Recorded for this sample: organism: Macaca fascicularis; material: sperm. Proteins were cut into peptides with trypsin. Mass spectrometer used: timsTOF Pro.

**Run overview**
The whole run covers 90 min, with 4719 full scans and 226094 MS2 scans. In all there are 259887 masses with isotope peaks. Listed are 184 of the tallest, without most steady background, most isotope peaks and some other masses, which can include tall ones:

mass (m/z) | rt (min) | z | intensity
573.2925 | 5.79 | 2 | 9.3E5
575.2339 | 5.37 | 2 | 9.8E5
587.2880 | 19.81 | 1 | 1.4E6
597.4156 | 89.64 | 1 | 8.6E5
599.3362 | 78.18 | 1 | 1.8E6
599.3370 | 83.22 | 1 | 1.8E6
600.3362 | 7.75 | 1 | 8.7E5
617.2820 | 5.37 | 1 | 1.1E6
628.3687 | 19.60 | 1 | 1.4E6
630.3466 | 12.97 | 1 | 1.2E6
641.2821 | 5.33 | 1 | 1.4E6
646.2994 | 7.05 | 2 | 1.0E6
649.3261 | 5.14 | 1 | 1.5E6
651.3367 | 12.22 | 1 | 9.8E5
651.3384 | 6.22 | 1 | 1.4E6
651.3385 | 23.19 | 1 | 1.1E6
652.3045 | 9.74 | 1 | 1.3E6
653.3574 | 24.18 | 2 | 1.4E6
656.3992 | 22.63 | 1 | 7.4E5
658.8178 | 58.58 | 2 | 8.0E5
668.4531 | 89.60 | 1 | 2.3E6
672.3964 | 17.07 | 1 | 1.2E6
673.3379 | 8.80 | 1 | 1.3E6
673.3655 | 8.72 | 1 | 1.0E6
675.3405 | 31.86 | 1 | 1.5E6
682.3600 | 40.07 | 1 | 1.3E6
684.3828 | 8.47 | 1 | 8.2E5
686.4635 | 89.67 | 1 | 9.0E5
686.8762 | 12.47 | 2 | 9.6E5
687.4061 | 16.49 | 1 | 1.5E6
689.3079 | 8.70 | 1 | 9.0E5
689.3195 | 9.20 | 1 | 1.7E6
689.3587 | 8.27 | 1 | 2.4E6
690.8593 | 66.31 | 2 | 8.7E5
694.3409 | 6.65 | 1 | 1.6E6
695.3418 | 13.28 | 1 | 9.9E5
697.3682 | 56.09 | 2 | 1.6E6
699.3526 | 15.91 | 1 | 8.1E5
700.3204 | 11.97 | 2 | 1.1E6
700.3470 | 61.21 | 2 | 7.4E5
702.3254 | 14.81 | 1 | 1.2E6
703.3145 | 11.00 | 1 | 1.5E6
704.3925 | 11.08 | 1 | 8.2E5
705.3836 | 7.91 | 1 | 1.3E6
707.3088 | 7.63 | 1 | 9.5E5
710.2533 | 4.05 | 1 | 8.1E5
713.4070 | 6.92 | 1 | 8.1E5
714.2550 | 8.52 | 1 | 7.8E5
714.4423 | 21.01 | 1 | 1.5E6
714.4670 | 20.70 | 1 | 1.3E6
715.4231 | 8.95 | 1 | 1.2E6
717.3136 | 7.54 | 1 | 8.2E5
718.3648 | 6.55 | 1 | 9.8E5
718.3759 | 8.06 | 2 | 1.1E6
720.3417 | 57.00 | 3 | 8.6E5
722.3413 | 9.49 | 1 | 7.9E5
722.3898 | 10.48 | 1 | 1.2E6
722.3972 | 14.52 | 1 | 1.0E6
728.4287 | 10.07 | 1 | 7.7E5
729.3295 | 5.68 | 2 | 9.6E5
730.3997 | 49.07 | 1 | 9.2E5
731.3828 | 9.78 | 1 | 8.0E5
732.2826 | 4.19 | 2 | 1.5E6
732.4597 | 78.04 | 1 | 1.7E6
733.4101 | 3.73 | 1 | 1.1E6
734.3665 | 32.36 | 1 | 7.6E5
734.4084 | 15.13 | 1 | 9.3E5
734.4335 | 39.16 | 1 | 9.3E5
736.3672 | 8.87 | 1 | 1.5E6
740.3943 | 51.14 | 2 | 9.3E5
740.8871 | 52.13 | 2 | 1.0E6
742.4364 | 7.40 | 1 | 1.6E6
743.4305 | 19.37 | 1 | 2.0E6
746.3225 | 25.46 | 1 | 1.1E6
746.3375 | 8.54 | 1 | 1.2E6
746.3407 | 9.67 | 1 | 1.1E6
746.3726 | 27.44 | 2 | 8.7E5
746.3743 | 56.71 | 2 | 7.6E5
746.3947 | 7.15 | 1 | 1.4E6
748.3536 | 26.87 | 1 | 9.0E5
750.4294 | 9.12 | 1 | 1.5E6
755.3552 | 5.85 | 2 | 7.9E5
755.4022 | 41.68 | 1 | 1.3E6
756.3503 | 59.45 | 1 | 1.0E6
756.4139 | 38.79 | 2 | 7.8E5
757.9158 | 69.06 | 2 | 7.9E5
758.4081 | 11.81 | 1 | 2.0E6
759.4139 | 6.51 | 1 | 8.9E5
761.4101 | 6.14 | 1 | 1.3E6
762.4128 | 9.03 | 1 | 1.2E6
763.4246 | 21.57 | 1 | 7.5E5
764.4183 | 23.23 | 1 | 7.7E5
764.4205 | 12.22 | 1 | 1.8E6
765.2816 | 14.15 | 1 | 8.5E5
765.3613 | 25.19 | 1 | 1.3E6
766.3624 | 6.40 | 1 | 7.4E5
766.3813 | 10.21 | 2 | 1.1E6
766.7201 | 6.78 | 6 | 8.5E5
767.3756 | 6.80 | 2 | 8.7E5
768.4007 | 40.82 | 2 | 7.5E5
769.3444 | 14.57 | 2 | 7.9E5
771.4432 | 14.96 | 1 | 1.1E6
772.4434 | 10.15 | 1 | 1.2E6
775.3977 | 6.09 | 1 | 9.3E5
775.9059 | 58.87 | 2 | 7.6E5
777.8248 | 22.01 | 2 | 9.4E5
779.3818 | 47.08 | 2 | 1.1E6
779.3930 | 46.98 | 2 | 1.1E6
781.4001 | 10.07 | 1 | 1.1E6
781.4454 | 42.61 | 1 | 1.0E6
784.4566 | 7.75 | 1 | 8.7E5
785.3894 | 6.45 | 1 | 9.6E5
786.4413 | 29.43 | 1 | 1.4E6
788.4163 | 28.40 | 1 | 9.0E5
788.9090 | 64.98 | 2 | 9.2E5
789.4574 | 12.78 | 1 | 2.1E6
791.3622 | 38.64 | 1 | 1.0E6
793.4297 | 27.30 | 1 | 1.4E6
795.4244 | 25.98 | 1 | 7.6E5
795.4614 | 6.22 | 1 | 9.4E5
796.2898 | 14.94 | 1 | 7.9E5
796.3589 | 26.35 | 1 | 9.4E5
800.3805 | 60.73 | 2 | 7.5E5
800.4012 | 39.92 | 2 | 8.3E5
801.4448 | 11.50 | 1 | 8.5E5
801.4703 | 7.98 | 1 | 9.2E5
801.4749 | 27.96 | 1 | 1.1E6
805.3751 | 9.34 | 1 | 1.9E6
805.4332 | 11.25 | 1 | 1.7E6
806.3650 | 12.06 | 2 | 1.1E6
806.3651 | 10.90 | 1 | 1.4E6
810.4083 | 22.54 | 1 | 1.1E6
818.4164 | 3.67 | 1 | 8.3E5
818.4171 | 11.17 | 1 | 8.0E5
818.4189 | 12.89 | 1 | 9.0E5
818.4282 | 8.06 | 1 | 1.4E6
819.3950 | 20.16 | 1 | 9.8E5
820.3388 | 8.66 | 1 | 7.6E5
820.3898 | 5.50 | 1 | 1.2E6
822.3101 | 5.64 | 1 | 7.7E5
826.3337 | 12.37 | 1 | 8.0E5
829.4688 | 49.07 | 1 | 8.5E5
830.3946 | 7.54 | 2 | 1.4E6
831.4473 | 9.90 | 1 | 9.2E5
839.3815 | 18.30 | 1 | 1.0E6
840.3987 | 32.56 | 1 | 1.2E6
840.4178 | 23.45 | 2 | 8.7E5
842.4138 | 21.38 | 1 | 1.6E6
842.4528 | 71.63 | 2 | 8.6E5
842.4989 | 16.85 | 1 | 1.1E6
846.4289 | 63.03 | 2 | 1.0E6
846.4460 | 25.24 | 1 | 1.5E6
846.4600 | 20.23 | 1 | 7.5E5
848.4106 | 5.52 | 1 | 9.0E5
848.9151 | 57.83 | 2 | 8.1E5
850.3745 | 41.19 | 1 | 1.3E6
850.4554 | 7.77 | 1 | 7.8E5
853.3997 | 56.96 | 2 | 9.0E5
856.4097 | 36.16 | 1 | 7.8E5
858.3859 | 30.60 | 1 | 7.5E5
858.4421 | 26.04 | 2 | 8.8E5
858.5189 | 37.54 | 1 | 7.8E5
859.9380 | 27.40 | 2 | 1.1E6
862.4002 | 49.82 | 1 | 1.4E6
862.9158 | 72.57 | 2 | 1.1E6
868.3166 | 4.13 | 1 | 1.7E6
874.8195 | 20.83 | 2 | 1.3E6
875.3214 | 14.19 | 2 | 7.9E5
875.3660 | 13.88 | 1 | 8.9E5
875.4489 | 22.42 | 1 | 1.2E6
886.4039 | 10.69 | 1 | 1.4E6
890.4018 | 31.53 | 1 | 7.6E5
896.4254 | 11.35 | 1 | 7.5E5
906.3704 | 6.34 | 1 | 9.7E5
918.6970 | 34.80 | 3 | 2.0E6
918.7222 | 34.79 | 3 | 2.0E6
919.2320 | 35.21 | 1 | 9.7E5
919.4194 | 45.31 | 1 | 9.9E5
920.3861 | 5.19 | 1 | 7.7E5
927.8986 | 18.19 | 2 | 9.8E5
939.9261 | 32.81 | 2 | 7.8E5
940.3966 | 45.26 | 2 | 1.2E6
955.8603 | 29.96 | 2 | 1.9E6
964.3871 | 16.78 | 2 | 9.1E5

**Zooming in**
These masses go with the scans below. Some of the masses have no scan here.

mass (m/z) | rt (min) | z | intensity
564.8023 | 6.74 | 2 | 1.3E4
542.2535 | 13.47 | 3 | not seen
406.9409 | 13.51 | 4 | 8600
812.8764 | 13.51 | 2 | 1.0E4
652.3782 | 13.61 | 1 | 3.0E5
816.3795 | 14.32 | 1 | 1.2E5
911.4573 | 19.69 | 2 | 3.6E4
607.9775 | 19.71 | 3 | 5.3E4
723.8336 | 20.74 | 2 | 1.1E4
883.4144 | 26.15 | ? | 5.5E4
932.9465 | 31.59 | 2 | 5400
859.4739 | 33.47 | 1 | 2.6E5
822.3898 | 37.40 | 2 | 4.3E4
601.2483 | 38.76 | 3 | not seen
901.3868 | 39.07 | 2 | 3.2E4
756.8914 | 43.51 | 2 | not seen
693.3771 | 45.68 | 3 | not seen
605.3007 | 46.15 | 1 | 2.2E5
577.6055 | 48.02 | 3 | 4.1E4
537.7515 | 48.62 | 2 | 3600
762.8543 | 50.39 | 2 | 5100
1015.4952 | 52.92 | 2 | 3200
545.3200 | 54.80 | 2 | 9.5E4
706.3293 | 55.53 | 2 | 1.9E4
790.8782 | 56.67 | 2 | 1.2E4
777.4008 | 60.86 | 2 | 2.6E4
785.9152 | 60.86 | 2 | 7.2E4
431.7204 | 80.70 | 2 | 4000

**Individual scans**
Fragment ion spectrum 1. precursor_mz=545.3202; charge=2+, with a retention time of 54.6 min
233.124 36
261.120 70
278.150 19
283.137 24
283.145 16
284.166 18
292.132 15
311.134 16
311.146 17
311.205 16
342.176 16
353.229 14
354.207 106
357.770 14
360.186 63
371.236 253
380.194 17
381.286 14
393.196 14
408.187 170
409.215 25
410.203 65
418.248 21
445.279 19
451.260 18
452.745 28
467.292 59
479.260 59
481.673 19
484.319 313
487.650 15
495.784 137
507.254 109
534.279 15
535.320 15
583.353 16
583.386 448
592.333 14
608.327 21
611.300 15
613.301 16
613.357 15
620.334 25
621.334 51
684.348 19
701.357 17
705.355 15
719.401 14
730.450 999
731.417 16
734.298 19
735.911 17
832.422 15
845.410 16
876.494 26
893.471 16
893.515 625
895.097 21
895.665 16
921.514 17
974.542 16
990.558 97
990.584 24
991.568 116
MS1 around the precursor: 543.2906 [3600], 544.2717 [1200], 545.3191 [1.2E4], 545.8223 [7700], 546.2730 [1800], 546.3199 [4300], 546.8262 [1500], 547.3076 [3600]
Annotated peaks: 730.450 [y6+], 893.515 [y7+], 583.386 [y5+], 484.319 [y4+], 371.236 [y3+], 408.187 [internal-PYF], 495.784 [y8++], 991.568 [y8+ isotope], 507.254 [b4+], 354.207 [y3-NH3+], 990.558 [y8+], 261.120 [internal-PY], 410.203 [internal-YFV], 360.186 [b3+], 467.292 [y4-NH3+], 479.260 [a4+], 233.124 [internal-PY-CO], 876.494 [y7-NH3+], 620.334 [internal-PYFVL], 311.134 [internal-YF], 342.176 [b3-H2O+], 719.401 [b6+]
Proposed peptides: {"VPYFVLPVR": "99%"}

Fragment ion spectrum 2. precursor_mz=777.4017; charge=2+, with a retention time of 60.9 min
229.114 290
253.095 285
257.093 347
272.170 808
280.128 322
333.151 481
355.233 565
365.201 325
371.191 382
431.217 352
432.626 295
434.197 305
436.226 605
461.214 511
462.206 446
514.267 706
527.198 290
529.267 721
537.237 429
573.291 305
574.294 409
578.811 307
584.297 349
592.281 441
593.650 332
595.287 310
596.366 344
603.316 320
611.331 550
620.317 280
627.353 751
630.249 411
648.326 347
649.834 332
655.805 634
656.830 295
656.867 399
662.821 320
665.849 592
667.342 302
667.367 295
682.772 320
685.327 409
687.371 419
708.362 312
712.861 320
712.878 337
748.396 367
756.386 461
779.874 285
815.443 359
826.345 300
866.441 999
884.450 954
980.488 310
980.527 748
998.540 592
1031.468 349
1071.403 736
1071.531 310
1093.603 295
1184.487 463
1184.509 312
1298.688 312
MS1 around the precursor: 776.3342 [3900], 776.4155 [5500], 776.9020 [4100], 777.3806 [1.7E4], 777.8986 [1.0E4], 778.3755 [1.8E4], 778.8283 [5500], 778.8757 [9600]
Annotated peaks: -
Proposed peptides: none found

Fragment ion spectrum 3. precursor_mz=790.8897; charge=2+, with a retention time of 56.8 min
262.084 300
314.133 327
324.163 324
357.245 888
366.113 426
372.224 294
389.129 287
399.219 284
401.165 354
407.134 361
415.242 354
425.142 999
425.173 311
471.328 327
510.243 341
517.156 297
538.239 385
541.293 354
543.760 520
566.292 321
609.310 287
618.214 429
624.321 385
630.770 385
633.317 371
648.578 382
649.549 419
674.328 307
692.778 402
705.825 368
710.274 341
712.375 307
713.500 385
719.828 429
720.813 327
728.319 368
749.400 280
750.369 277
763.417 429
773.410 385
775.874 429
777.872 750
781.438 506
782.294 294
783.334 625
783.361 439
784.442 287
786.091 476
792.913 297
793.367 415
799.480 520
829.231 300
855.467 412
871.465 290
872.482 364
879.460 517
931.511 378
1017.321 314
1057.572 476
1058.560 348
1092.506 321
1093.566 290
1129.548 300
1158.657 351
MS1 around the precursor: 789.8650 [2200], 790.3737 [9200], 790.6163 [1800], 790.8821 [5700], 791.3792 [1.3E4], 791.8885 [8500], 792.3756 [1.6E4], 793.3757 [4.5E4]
Annotated peaks: 425.142 [b3+], 357.245 [y3+], 799.480 [y7+], 1057.572 [y9+], 407.134 [b3-H2O+], 262.084 [b2+], 782.294 [b6+]
Proposed peptides: {"C[Carbamidomethyl]TYVEEITDLPIK": "65%"}

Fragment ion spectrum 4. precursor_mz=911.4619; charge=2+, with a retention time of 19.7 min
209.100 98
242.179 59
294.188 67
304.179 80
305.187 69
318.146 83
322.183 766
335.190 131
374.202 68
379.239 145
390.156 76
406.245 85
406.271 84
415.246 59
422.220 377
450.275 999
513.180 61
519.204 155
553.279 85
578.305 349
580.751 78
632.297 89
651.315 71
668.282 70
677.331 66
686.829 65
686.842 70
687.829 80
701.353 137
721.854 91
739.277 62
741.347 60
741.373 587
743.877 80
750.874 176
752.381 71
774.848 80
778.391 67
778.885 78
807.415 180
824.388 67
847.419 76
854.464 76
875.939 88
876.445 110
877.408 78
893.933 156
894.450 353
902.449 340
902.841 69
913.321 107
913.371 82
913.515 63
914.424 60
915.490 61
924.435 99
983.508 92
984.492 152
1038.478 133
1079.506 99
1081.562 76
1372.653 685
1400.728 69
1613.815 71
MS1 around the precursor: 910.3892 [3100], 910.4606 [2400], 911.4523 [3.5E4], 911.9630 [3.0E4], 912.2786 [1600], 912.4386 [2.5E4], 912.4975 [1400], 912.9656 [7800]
Annotated peaks: 450.275 [b4+], 322.183 [b3+], 1372.653 [y12+], 741.373 [y7+], 422.220 [y4+], 578.305 [y6+], 902.449 [precursor-H2O++], 807.415 [y14++], 750.874 [y13++], 519.204 [internal-PYEE], 379.239 [internal-HLK], 335.190 [y3+], 876.445 [y15++ isotope], 209.100 [b2+], 983.508 [y9+], 875.939 [y15++], 304.179 [b3-H2O+], 778.885 [b14-H2O++], 854.464 [y8+], 1081.562 [b9+], 651.315 [b11++], 1613.815 [y14+], 1400.728 [b12+], 294.188 [a3+], 686.829 [y12++]
Proposed peptides: {"AHLKPYEEIYGVSSTK": "99%"}

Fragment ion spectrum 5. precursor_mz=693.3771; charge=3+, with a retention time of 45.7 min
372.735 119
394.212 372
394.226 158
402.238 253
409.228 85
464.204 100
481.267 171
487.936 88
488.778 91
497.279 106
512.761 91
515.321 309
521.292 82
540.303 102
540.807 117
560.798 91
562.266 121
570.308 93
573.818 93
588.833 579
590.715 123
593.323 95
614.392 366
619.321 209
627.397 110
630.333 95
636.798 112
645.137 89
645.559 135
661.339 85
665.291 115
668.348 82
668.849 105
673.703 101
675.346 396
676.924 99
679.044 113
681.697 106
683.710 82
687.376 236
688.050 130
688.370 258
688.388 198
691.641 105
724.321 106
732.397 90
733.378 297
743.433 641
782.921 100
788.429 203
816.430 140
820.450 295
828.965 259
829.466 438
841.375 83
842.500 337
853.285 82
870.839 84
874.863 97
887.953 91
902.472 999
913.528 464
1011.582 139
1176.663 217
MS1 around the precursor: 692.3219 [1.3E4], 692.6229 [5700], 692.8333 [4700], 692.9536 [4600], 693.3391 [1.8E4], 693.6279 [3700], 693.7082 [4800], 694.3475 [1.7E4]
Annotated peaks: 902.472 [b9+], 743.433 [y6+], 588.833 [y11++], 913.528 [y8+], 829.466 [y16++ isotope], 675.346 [b7+], 614.392 [y5+], 842.500 [y7+], 515.321 [y4+], 820.450 [y16-NH3++], 828.965 [y16++], 402.238 [y3+], 687.376 [precursor-H2O+++], 1176.663 [y11+], 788.429 [b8+], 540.807 [y10++ isotope], 497.279 [y9-NH3++], 668.849 [b14++ isotope], 540.303 [y10++], 668.348 [b14++]
Proposed peptides: {"IGNHPGVLNPS[Dehydrated]PAVEVLQVR": "40%"}

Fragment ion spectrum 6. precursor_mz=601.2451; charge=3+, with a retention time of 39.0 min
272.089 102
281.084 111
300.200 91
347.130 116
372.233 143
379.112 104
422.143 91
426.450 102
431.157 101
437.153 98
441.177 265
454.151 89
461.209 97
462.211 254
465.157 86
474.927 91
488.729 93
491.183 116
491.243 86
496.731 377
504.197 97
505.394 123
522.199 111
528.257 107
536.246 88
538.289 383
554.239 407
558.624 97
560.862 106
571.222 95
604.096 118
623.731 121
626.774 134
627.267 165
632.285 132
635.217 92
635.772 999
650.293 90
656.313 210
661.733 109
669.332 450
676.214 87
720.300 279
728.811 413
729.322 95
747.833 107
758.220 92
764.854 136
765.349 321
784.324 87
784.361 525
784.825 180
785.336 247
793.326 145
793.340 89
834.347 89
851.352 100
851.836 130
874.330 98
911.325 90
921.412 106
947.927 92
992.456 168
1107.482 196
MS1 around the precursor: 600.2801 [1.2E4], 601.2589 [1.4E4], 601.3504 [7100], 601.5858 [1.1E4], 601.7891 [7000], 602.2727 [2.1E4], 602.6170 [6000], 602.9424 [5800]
Annotated peaks: 635.772 [y10++], 784.361 [y6+], 669.332 [y5+], 728.811 [y11++], 554.239 [y9++], 538.289 [y4+], 496.731 [y8++], 720.300 [y11-NH3++], 1107.482 [y9+], 784.825 [y12-NH3++], 992.456 [y8+], 627.267 [y10-NH3++], 626.774 [y10-H2O++], 623.731 [b10-H2O++], 921.412 [y7+], 461.209 [y7++], 793.340 [y12++], 784.324 [y12-H2O++]
Proposed peptides: {"TDEWYDAHDMSIYR": "99%"}

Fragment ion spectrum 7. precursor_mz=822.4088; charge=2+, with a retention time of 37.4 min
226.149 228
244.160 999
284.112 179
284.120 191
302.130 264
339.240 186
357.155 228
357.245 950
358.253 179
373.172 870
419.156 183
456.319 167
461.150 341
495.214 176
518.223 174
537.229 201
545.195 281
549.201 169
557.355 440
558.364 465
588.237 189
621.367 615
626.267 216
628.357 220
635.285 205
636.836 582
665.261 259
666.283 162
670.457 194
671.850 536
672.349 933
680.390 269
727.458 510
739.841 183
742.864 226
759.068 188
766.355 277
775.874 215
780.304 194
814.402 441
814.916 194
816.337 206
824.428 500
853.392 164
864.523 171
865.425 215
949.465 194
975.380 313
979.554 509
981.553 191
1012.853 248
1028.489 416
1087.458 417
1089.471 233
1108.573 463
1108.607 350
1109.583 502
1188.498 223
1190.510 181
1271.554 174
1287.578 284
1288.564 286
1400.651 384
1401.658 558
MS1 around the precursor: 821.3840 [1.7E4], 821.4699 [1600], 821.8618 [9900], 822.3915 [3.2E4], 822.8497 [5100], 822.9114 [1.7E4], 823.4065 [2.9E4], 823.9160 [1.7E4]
Annotated peaks: 244.160 [y2+], 357.245 [y3+], 373.172 [b4+], 1401.658 [b13+ isotope], 671.850 [y12++], 727.458 [y7+], 979.554 [y9+], 557.355 [y5+], 1087.458 [b10+], 1400.651 [b13+], 1108.607 [y10+], 1287.578 [b12+], 545.195 [internal-YEDH], 302.130 [b3+], 665.261 [b6+], 1188.498 [b11+], 635.285 [b12-H2O++], 670.457 [y6+], 780.304 [b7+], 284.120 [b3-H2O+], 518.223 [b5-H2O+], 864.523 [y8+], 456.319 [y4+]
Proposed peptides: {"DSVAYEDHGITVLPK": "99%"}

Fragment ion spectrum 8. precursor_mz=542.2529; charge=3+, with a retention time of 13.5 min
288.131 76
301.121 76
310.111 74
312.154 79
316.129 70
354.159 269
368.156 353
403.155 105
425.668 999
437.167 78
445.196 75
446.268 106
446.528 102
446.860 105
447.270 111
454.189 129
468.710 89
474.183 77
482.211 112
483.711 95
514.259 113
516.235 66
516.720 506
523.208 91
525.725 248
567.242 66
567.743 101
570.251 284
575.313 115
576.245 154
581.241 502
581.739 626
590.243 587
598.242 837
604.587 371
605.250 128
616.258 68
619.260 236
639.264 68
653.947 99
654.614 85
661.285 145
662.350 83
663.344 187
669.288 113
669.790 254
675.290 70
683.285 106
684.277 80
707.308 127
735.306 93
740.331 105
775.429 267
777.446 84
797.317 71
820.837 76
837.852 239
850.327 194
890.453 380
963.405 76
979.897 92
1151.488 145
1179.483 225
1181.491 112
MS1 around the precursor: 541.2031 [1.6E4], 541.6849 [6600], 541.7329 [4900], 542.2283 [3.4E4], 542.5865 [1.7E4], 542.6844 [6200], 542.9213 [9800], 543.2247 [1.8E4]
Annotated peaks: 425.668 [b7++], 598.242 [b5+], 581.739 [b10-NH3++], 590.243 [b10++], 516.720 [b9-H2O++], 581.241 [b10-H2O++], 890.453 [y7+], 368.156 [b6++], 570.251 [a5+], 775.429 [y6+], 525.725 [b9++], 1179.483 [b10+], 850.327 [b7+], 1151.488 [a10+], 454.189 [b3+], 707.308 [a6+], 575.313 [y4+], 514.259 [y8++], 482.211 [b8++], 683.285 [b11++], 446.268 [y3+], 403.155 [internal-SEW], 735.306 [b6+], 523.208 [b4-H2O+], 662.350 [y5+], 437.167 [b3-NH3+], 963.405 [b8+], 310.111 [internal-GHD]
Proposed peptides: {"RHC[Carbamidomethyl]SGHDLSEWLK": "99%"}

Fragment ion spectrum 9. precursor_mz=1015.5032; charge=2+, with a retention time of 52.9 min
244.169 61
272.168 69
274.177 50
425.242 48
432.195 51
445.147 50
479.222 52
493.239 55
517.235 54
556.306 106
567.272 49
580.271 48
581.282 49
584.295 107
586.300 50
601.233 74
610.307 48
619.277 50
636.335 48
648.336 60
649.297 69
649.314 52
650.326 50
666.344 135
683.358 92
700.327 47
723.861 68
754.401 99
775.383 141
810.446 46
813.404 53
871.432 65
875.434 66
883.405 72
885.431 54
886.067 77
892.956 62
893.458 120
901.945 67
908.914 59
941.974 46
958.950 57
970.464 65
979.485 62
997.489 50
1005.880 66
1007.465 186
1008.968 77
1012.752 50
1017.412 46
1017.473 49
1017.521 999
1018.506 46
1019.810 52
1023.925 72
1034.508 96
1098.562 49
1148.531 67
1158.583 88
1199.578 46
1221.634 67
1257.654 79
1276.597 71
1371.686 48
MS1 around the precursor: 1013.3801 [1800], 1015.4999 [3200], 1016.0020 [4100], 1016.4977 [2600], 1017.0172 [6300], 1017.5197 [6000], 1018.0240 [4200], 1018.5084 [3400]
Annotated peaks: 775.383 [y6+], 666.344 [b6-NH3+], 893.458 [y16-H2O++ isotope], 584.295 [b5+], 556.306 [a5+], 754.401 [b7+], 1034.508 [y9+], 683.358 [b6+], 1276.597 [y11+], 272.168 [y2+], 723.861 [y13++], 1148.531 [y10+], 901.945 [y16++], 979.485 [b9-NH3+], 892.956 [y16-H2O++], 432.195 [y3+], 1017.473 [y9-NH3+], 567.272 [b5-NH3+]
Proposed peptides: {"NLENLVAQNTTGPVFC[Carbamidomethyl]PR": "90%"}

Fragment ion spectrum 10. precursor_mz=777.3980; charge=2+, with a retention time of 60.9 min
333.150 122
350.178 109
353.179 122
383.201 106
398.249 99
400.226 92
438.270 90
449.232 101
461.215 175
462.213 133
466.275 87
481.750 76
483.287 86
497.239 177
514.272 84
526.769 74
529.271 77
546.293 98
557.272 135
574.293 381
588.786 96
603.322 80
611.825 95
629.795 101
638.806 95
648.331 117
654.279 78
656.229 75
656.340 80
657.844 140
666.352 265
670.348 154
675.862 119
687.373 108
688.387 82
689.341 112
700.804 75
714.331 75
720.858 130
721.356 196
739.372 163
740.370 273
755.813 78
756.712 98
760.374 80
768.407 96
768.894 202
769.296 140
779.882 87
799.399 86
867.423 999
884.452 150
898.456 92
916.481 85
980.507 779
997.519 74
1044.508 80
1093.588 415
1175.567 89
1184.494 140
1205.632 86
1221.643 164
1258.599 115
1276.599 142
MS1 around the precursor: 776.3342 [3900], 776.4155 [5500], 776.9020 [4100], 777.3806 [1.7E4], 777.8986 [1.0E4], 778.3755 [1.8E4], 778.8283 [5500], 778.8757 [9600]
Annotated peaks: -
Proposed peptides: no confident match

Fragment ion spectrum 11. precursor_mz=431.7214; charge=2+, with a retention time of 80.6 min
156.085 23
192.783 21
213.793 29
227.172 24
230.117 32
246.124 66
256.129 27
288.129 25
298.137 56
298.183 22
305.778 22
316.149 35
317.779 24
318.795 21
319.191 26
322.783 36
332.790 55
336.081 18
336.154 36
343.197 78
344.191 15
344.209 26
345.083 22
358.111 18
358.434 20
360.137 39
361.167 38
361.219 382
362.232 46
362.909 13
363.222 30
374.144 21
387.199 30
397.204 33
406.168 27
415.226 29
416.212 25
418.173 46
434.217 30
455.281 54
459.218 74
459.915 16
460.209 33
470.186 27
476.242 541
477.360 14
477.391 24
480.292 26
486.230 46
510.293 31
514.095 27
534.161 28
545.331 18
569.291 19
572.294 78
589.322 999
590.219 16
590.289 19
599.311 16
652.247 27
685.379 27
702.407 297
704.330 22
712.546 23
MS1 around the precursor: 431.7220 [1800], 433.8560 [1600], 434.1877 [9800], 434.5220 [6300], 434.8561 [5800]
Annotated peaks: 589.322 [y5+], 476.242 [y4+], 361.219 [y3+], 702.407 [y6+], 343.197 [y6-NH3++], 572.294 [y5-NH3+], 459.218 [y4-NH3+], 246.124 [a2+], 298.137 [internal-LDS-H2O], 316.149 [internal-LDS], 387.199 [b3+], 685.379 [y6-NH3+], 227.172 [internal-LL], 344.191 [y3-NH3+]
Proposed peptides: {"C[Carbamidomethyl]LLDSVR": "95%"}

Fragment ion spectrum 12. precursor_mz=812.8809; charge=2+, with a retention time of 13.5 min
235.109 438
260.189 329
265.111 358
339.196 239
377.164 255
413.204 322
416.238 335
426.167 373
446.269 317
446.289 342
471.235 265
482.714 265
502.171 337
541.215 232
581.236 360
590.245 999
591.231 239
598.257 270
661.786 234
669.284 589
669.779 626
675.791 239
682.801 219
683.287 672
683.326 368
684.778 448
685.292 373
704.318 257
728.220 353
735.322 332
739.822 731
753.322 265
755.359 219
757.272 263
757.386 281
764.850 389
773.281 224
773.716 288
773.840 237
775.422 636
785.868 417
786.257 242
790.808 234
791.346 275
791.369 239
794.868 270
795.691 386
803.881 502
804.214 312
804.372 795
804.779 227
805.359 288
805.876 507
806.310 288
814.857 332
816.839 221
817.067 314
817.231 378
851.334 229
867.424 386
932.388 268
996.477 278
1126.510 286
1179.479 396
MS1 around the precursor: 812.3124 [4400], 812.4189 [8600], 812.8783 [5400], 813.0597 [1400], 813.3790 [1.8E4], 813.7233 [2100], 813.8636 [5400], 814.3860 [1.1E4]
Same neutral mass as scan 8, at another charge and at about the same time. Shared peaks include that scan's b5+, b10+, b10++, b11++, y3+ and y6+.
Annotated peaks: 590.245 [b10++], 804.372 [precursor-NH3++], 739.822 [b12++], 683.287 [b11++], 775.422 [y6+], 803.881 [precursor-H2O++], 1179.479 [b10+], 581.236 [b10-H2O++], 260.189 [y2+], 446.269 [y3+], 598.257 [b5+], 541.215 [b4+]
Proposed peptides: {"RHC[Carbamidomethyl]SGHDLSEWLK": "95%"}

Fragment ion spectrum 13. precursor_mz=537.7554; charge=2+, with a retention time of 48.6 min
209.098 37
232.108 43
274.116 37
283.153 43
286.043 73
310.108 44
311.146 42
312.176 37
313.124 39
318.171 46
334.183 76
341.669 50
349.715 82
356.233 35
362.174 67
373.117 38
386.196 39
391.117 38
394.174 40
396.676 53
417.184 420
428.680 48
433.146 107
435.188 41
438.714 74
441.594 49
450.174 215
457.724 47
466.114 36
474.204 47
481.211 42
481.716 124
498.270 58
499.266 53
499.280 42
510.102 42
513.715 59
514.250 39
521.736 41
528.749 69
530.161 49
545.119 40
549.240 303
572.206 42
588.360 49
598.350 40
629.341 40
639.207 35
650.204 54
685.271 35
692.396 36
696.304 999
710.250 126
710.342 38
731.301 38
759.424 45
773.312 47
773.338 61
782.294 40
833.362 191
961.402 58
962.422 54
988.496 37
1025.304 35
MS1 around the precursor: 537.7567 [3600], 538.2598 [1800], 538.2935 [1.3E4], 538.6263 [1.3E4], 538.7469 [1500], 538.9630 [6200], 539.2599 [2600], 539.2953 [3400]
Annotated peaks: 696.304 [y5+], 417.184 [y6++], 549.240 [y4+], 450.174 [y3+], 833.362 [y6+], 433.146 [y3-NH3+], 528.749 [precursor-H2O++], 481.211 [y8++], 209.098 [internal-AH]
Proposed peptides: {"LGAHFVC[Carbamidomethyl]DR": "99%"}

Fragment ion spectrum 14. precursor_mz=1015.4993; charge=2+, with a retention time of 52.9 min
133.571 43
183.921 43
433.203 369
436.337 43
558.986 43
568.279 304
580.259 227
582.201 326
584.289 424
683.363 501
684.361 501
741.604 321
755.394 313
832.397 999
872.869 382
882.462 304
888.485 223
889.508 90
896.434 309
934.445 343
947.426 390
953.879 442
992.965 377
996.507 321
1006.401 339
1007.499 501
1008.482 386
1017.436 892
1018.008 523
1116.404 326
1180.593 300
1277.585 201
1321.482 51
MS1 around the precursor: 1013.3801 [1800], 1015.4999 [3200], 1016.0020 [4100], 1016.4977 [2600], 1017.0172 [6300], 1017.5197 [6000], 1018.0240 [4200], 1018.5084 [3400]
Annotated peaks: 832.397 [y7+], 683.363 [b6+], 996.507 [b9+], 882.462 [b8+], 1180.593 [b11-H2O+]
Proposed peptides: {"NLENLVAQNTTGPVFC[Carbamidomethyl]PR": "60%"}

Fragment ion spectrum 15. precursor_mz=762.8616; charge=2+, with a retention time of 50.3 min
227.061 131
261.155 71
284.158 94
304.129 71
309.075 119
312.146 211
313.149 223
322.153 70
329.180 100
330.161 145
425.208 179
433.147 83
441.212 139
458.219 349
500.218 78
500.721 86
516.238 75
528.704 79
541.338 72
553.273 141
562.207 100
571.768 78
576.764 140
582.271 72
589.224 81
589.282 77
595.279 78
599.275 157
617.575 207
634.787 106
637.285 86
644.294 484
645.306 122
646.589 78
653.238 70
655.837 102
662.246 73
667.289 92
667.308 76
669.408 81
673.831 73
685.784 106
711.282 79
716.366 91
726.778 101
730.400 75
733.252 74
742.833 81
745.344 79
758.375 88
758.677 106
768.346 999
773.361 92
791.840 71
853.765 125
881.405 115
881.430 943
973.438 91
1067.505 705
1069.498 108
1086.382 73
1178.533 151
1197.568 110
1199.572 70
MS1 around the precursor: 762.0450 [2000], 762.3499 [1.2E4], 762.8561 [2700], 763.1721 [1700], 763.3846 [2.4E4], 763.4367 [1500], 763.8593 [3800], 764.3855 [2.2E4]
Annotated peaks: 768.346 [y6+], 881.430 [y7+], 1067.505 [y8+], 644.294 [b5+], 458.219 [b4+], 312.146 [b3-H2O+], 1178.533 [y9-NH3+], 330.161 [b3+], 441.212 [y7++], 973.438 [b8+], 589.282 [y9-H2O++], 667.308 [y5+], 516.238 [internal-WITD], 261.155 [y2+]
Proposed peptides: {"DTLQWITDQYNK": "99%"}

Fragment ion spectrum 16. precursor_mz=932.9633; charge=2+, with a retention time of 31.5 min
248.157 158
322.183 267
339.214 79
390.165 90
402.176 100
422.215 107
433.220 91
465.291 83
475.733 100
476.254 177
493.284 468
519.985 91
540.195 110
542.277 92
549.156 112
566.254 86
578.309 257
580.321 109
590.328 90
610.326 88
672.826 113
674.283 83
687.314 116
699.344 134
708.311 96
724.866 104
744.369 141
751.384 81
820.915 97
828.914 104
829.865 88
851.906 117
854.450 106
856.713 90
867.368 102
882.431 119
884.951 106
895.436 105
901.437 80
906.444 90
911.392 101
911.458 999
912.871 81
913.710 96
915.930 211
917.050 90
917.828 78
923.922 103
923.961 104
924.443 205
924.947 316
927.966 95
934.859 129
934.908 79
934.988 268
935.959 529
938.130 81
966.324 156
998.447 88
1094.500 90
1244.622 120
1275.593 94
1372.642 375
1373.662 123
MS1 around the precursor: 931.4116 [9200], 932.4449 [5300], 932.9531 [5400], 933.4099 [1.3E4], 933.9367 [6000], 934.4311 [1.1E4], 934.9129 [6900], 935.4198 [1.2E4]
Against scan 4, the neutral mass is about 43.00 Da heavier. Recurring here: scan 4's b3+, y4+, y6+, y8+ and y12+. Moved by the same mass, divided by the ion's charge: that scan's b4+ to 493.284, b11++ to 672.826, y14++ to 828.914.
Annotated peaks: 493.284 [b4+], 1372.642 [y12+], 924.947 [precursor-NH3++ isotope], 322.183 [b3+], 578.309 [y6+], 924.443 [precursor-NH3++], 476.254 [b4-NH3+], 248.157 [y2+], 882.431 [b7+], 672.826 [b11++], 422.215 [y4+], 854.450 [y8+], 828.914 [y14++], 923.961 [precursor-H2O++], 1275.593 [y11+], 590.328 [b5+]
Proposed peptides: {"AHLK[Carbamyl]PYEEIYGVSSTK": "90%"}

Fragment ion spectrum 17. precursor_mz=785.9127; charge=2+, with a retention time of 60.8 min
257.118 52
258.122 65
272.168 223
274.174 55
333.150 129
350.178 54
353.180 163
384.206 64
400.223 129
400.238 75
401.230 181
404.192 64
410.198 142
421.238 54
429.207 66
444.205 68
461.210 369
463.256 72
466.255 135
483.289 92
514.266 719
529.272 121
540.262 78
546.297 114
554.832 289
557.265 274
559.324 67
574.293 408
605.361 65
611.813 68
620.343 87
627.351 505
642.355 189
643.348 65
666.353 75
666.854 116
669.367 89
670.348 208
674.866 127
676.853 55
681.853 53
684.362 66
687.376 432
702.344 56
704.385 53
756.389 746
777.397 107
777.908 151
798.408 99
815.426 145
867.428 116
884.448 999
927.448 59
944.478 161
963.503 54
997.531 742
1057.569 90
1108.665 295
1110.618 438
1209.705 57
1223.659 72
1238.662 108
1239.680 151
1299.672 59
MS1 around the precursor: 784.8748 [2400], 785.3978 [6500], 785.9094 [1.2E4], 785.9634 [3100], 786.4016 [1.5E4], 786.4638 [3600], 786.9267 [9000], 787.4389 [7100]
Annotated peaks: 884.448 [y7+], 756.389 [y6+], 997.531 [y8+], 514.266 [y4+], 627.351 [y5+], 1110.618 [y9+], 687.376 [b6+], 574.293 [b5+], 461.210 [b4+], 557.265 [b5-NH3+], 272.168 [y2+], 670.348 [b6-NH3+], 944.478 [b8+], 815.426 [b7+], 333.150 [b3+], 400.223 [y3+], 674.866 [y11-H2O++], 867.428 [y7-NH3+], 546.297 [a5+], 1238.662 [y10+], 777.397 [precursor-NH3++], 798.408 [b7-NH3+], 483.289 [internal-QQLL], 1057.569 [b9+], 669.367 [b6-H2O+], 927.448 [b8-NH3+], 1299.672 [b11+]
Proposed peptides: {"GFQQLLQELNQPR": "99%"}

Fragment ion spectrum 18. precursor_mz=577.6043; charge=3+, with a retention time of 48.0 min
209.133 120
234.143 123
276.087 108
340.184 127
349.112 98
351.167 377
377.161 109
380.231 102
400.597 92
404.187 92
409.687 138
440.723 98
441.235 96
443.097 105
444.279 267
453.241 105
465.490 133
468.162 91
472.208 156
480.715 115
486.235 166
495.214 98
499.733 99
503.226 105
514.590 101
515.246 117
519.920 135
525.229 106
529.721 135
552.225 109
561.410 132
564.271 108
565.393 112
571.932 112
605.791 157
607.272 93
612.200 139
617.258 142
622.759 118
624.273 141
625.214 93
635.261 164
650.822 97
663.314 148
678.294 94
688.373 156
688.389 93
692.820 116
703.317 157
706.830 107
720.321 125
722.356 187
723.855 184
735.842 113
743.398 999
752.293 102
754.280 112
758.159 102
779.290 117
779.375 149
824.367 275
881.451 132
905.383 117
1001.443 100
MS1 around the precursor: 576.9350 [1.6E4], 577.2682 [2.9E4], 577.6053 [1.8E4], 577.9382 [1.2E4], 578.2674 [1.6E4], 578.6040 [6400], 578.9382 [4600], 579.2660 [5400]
Annotated peaks: 571.932 [precursor-NH3+++]
Proposed peptides: {"NFSQPT[Dehydrated]DNPTMDLLR": "10%", "NFSQPTDNPT[Dehydrated]MDLLR": "10%", "NFS[Dehydrated]QPTDNPTMDLLR": "5%", "NFSQPTD[Dehydrated]NPTMDLLR": "5%"}
Localization is not certain.

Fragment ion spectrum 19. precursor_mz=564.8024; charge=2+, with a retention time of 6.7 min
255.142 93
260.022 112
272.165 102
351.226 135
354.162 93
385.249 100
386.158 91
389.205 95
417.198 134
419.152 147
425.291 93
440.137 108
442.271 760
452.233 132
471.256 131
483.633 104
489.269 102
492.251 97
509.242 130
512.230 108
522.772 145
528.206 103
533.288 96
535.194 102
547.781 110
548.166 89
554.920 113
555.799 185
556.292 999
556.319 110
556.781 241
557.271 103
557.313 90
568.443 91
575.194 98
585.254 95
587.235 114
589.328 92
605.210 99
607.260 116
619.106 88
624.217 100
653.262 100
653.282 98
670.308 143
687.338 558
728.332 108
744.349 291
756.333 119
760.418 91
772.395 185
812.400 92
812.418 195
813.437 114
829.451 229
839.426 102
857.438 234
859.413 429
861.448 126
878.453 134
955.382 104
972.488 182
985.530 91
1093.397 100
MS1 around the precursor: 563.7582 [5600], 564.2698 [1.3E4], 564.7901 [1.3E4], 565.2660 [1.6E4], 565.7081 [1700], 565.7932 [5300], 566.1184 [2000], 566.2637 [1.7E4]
Annotated peaks: 556.292 [precursor-NH3++], 442.271 [y4+], 687.338 [b6+], 859.413 [y8+], 744.349 [b7+], 857.438 [b8+], 555.799 [precursor-H2O++], 772.395 [y7+], 972.488 [y9+], 670.308 [b6-NH3+], 471.256 [b4+], 272.165 [y2+], 839.426 [b8-H2O+], 385.249 [y3+], 255.142 [y2-NH3+], 557.313 [y5+]
Proposed peptides: {"RLSNTDGLPR": "99%"}

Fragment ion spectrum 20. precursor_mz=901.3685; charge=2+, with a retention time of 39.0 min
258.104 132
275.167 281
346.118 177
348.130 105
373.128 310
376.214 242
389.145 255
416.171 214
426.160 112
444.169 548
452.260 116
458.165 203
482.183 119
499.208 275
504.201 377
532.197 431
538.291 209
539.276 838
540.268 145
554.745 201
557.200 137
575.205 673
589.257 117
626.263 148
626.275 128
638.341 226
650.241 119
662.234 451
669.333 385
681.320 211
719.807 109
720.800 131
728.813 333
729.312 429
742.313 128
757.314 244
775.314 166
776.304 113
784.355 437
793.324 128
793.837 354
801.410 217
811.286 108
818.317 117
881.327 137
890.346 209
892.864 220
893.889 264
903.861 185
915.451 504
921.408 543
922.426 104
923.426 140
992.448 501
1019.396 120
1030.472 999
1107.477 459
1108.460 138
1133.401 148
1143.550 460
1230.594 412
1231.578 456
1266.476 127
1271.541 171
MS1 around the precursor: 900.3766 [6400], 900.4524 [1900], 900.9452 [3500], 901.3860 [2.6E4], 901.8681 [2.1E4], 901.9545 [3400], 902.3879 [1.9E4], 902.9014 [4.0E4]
The same neutral mass as scan 6, at another charge and at about the same time. The peaks in common include that scan's y4+, y5+, y6+, y7+, y8+, y9+, y11++ and y12++.
Annotated peaks: 921.408 [y7+], 992.448 [y8+], 1107.477 [y9+], 784.355 [y6+], 532.197 [b4+], 729.312 [y11++ isotope], 669.333 [y5+], 504.201 [a4+], 728.813 [y11++], 892.864 [precursor-NH3++], 538.291 [y4+], 346.118 [b3+], 1133.401 [b9+], 881.327 [b7+], 793.324 [y12++], 719.807 [y11-H2O++]
Proposed peptides: {"TDEWYDAHDMSIYR": "99%"}

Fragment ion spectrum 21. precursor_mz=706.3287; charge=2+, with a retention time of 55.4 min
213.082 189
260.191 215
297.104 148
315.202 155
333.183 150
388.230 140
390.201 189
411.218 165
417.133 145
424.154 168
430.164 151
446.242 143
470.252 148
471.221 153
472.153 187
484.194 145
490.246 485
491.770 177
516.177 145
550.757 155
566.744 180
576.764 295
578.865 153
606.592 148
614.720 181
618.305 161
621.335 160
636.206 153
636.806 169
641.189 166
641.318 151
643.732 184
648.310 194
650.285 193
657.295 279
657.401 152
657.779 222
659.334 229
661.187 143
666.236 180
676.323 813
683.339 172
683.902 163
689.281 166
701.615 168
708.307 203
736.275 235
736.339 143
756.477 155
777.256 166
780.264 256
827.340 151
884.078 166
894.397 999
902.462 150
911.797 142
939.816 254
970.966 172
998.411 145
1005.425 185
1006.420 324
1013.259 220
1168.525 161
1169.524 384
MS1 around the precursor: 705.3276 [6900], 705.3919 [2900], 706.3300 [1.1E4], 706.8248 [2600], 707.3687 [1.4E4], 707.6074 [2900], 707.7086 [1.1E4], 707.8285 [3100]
Annotated peaks: 894.397 [y7+], 676.323 [y5+], 490.246 [y4+], 1169.524 [y9+], 576.764 [y9-NH3++], 260.191 [y2+], 390.201 [b3+], 1005.425 [y8-NH3+], 736.339 [b6+]
Proposed peptides: {"LEFQSMWDDLK": "75%"}

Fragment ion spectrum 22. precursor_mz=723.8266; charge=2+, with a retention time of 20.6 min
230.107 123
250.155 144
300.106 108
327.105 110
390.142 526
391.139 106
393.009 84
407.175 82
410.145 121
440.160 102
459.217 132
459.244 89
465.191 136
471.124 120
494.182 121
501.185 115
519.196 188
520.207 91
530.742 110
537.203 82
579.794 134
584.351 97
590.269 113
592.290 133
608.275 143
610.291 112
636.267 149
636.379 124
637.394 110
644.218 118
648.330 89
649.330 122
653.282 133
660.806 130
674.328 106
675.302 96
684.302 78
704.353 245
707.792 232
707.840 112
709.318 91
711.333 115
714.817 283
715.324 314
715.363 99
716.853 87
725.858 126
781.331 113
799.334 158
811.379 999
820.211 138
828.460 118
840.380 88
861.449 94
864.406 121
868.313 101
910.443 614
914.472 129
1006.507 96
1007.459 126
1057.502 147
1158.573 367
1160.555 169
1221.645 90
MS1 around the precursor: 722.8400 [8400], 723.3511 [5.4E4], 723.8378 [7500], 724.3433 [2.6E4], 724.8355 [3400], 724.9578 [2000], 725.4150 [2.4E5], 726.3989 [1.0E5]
Annotated peaks: 811.379 [y7+], 910.443 [y8+], 390.142 [b3+], 1158.573 [y10+], 715.324 [precursor-NH3++], 714.817 [precursor-H2O++], 519.196 [b4-H2O+], 799.334 [b6+], 636.267 [b5+], 1057.502 [y9+], 579.794 [y10++], 781.331 [b6-H2O+], 648.330 [y6+], 537.203 [b4+]
Proposed peptides: {"C[Carbamidomethyl]QTFVYGGC[Carbamidomethyl]RAK": "80%"}

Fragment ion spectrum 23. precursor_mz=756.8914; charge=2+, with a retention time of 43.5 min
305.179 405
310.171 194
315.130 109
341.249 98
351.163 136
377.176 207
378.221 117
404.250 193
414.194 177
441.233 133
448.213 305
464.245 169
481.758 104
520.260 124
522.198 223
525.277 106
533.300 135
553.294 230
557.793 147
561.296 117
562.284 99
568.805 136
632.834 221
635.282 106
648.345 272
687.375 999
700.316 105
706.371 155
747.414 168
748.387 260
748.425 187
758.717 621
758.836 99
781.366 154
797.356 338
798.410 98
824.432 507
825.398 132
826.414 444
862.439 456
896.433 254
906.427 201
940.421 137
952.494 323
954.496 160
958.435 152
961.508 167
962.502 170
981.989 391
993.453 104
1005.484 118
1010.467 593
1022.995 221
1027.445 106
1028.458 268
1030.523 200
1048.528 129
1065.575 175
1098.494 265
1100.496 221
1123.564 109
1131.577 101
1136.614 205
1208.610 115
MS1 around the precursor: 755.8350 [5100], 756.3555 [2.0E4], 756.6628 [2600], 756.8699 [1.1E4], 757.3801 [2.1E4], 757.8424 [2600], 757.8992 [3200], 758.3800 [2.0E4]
Annotated peaks: 687.375 [y6+], 824.432 [y7+], 826.414 [b7+], 305.179 [y3+], 952.494 [y8+], 448.213 [b4+], 748.387 [precursor-NH3++], 632.834 [y11++], 377.176 [b3+], 1136.614 [y10+], 906.427 [b8-NH3+], 404.250 [y4+], 1065.575 [y9+], 706.371 [y12++], 568.805 [y10++], 533.300 [y9++], 1048.528 [y9-NH3+], 520.260 [internal-HPWV], 561.296 [b5+], 1208.610 [b10+]
Proposed peptides: {"TFQALQHPWVTGK": "99%"}

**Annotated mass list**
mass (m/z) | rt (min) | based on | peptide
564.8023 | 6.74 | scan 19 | RLSNTDGLPR
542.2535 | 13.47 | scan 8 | RHC[Carbamidomethyl]SGHDLSEWLK
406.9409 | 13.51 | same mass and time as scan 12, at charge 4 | RHC[Carbamidomethyl]SGHDLSEWLK
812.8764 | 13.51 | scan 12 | RHC[Carbamidomethyl]SGHDLSEWLK
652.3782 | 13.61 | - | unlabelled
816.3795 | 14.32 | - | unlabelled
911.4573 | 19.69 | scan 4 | AHLKPYEEIYGVSSTK
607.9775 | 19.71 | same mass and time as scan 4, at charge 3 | AHLKPYEEIYGVSSTK
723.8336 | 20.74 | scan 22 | C[Carbamidomethyl]QTFVYGGC[Carbamidomethyl]RAK (uncertain)
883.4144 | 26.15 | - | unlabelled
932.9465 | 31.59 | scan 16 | AHLK[Carbamyl]PYEEIYGVSSTK
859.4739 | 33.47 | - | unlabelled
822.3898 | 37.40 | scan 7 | DSVAYEDHGITVLPK
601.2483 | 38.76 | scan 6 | TDEWYDAHDMSIYR
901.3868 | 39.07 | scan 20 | TDEWYDAHDMSIYR
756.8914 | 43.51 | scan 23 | TFQALQHPWVTGK
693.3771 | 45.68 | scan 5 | IGNHPGVLNPS[Dehydrated]PAVEVLQVR (only a guess)
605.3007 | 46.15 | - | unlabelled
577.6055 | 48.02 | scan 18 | NFSQPT[Dehydrated]DNPTMDLLR (only a guess)
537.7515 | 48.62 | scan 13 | LGAHFVC[Carbamidomethyl]DR
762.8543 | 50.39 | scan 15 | DTLQWITDQYNK
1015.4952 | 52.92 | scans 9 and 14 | NLENLVAQNTTGPVFC[Carbamidomethyl]PR
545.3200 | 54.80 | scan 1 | VPYFVLPVR
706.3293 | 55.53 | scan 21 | LEFQSMWDDLK (uncertain)
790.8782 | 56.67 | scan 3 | C[Carbamidomethyl]TYVEEITDLPIK (uncertain)
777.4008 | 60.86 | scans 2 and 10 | unlabelled
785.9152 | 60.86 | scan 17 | GFQQLLQELNQPR
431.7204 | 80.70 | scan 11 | C[Carbamidomethyl]LLDSVR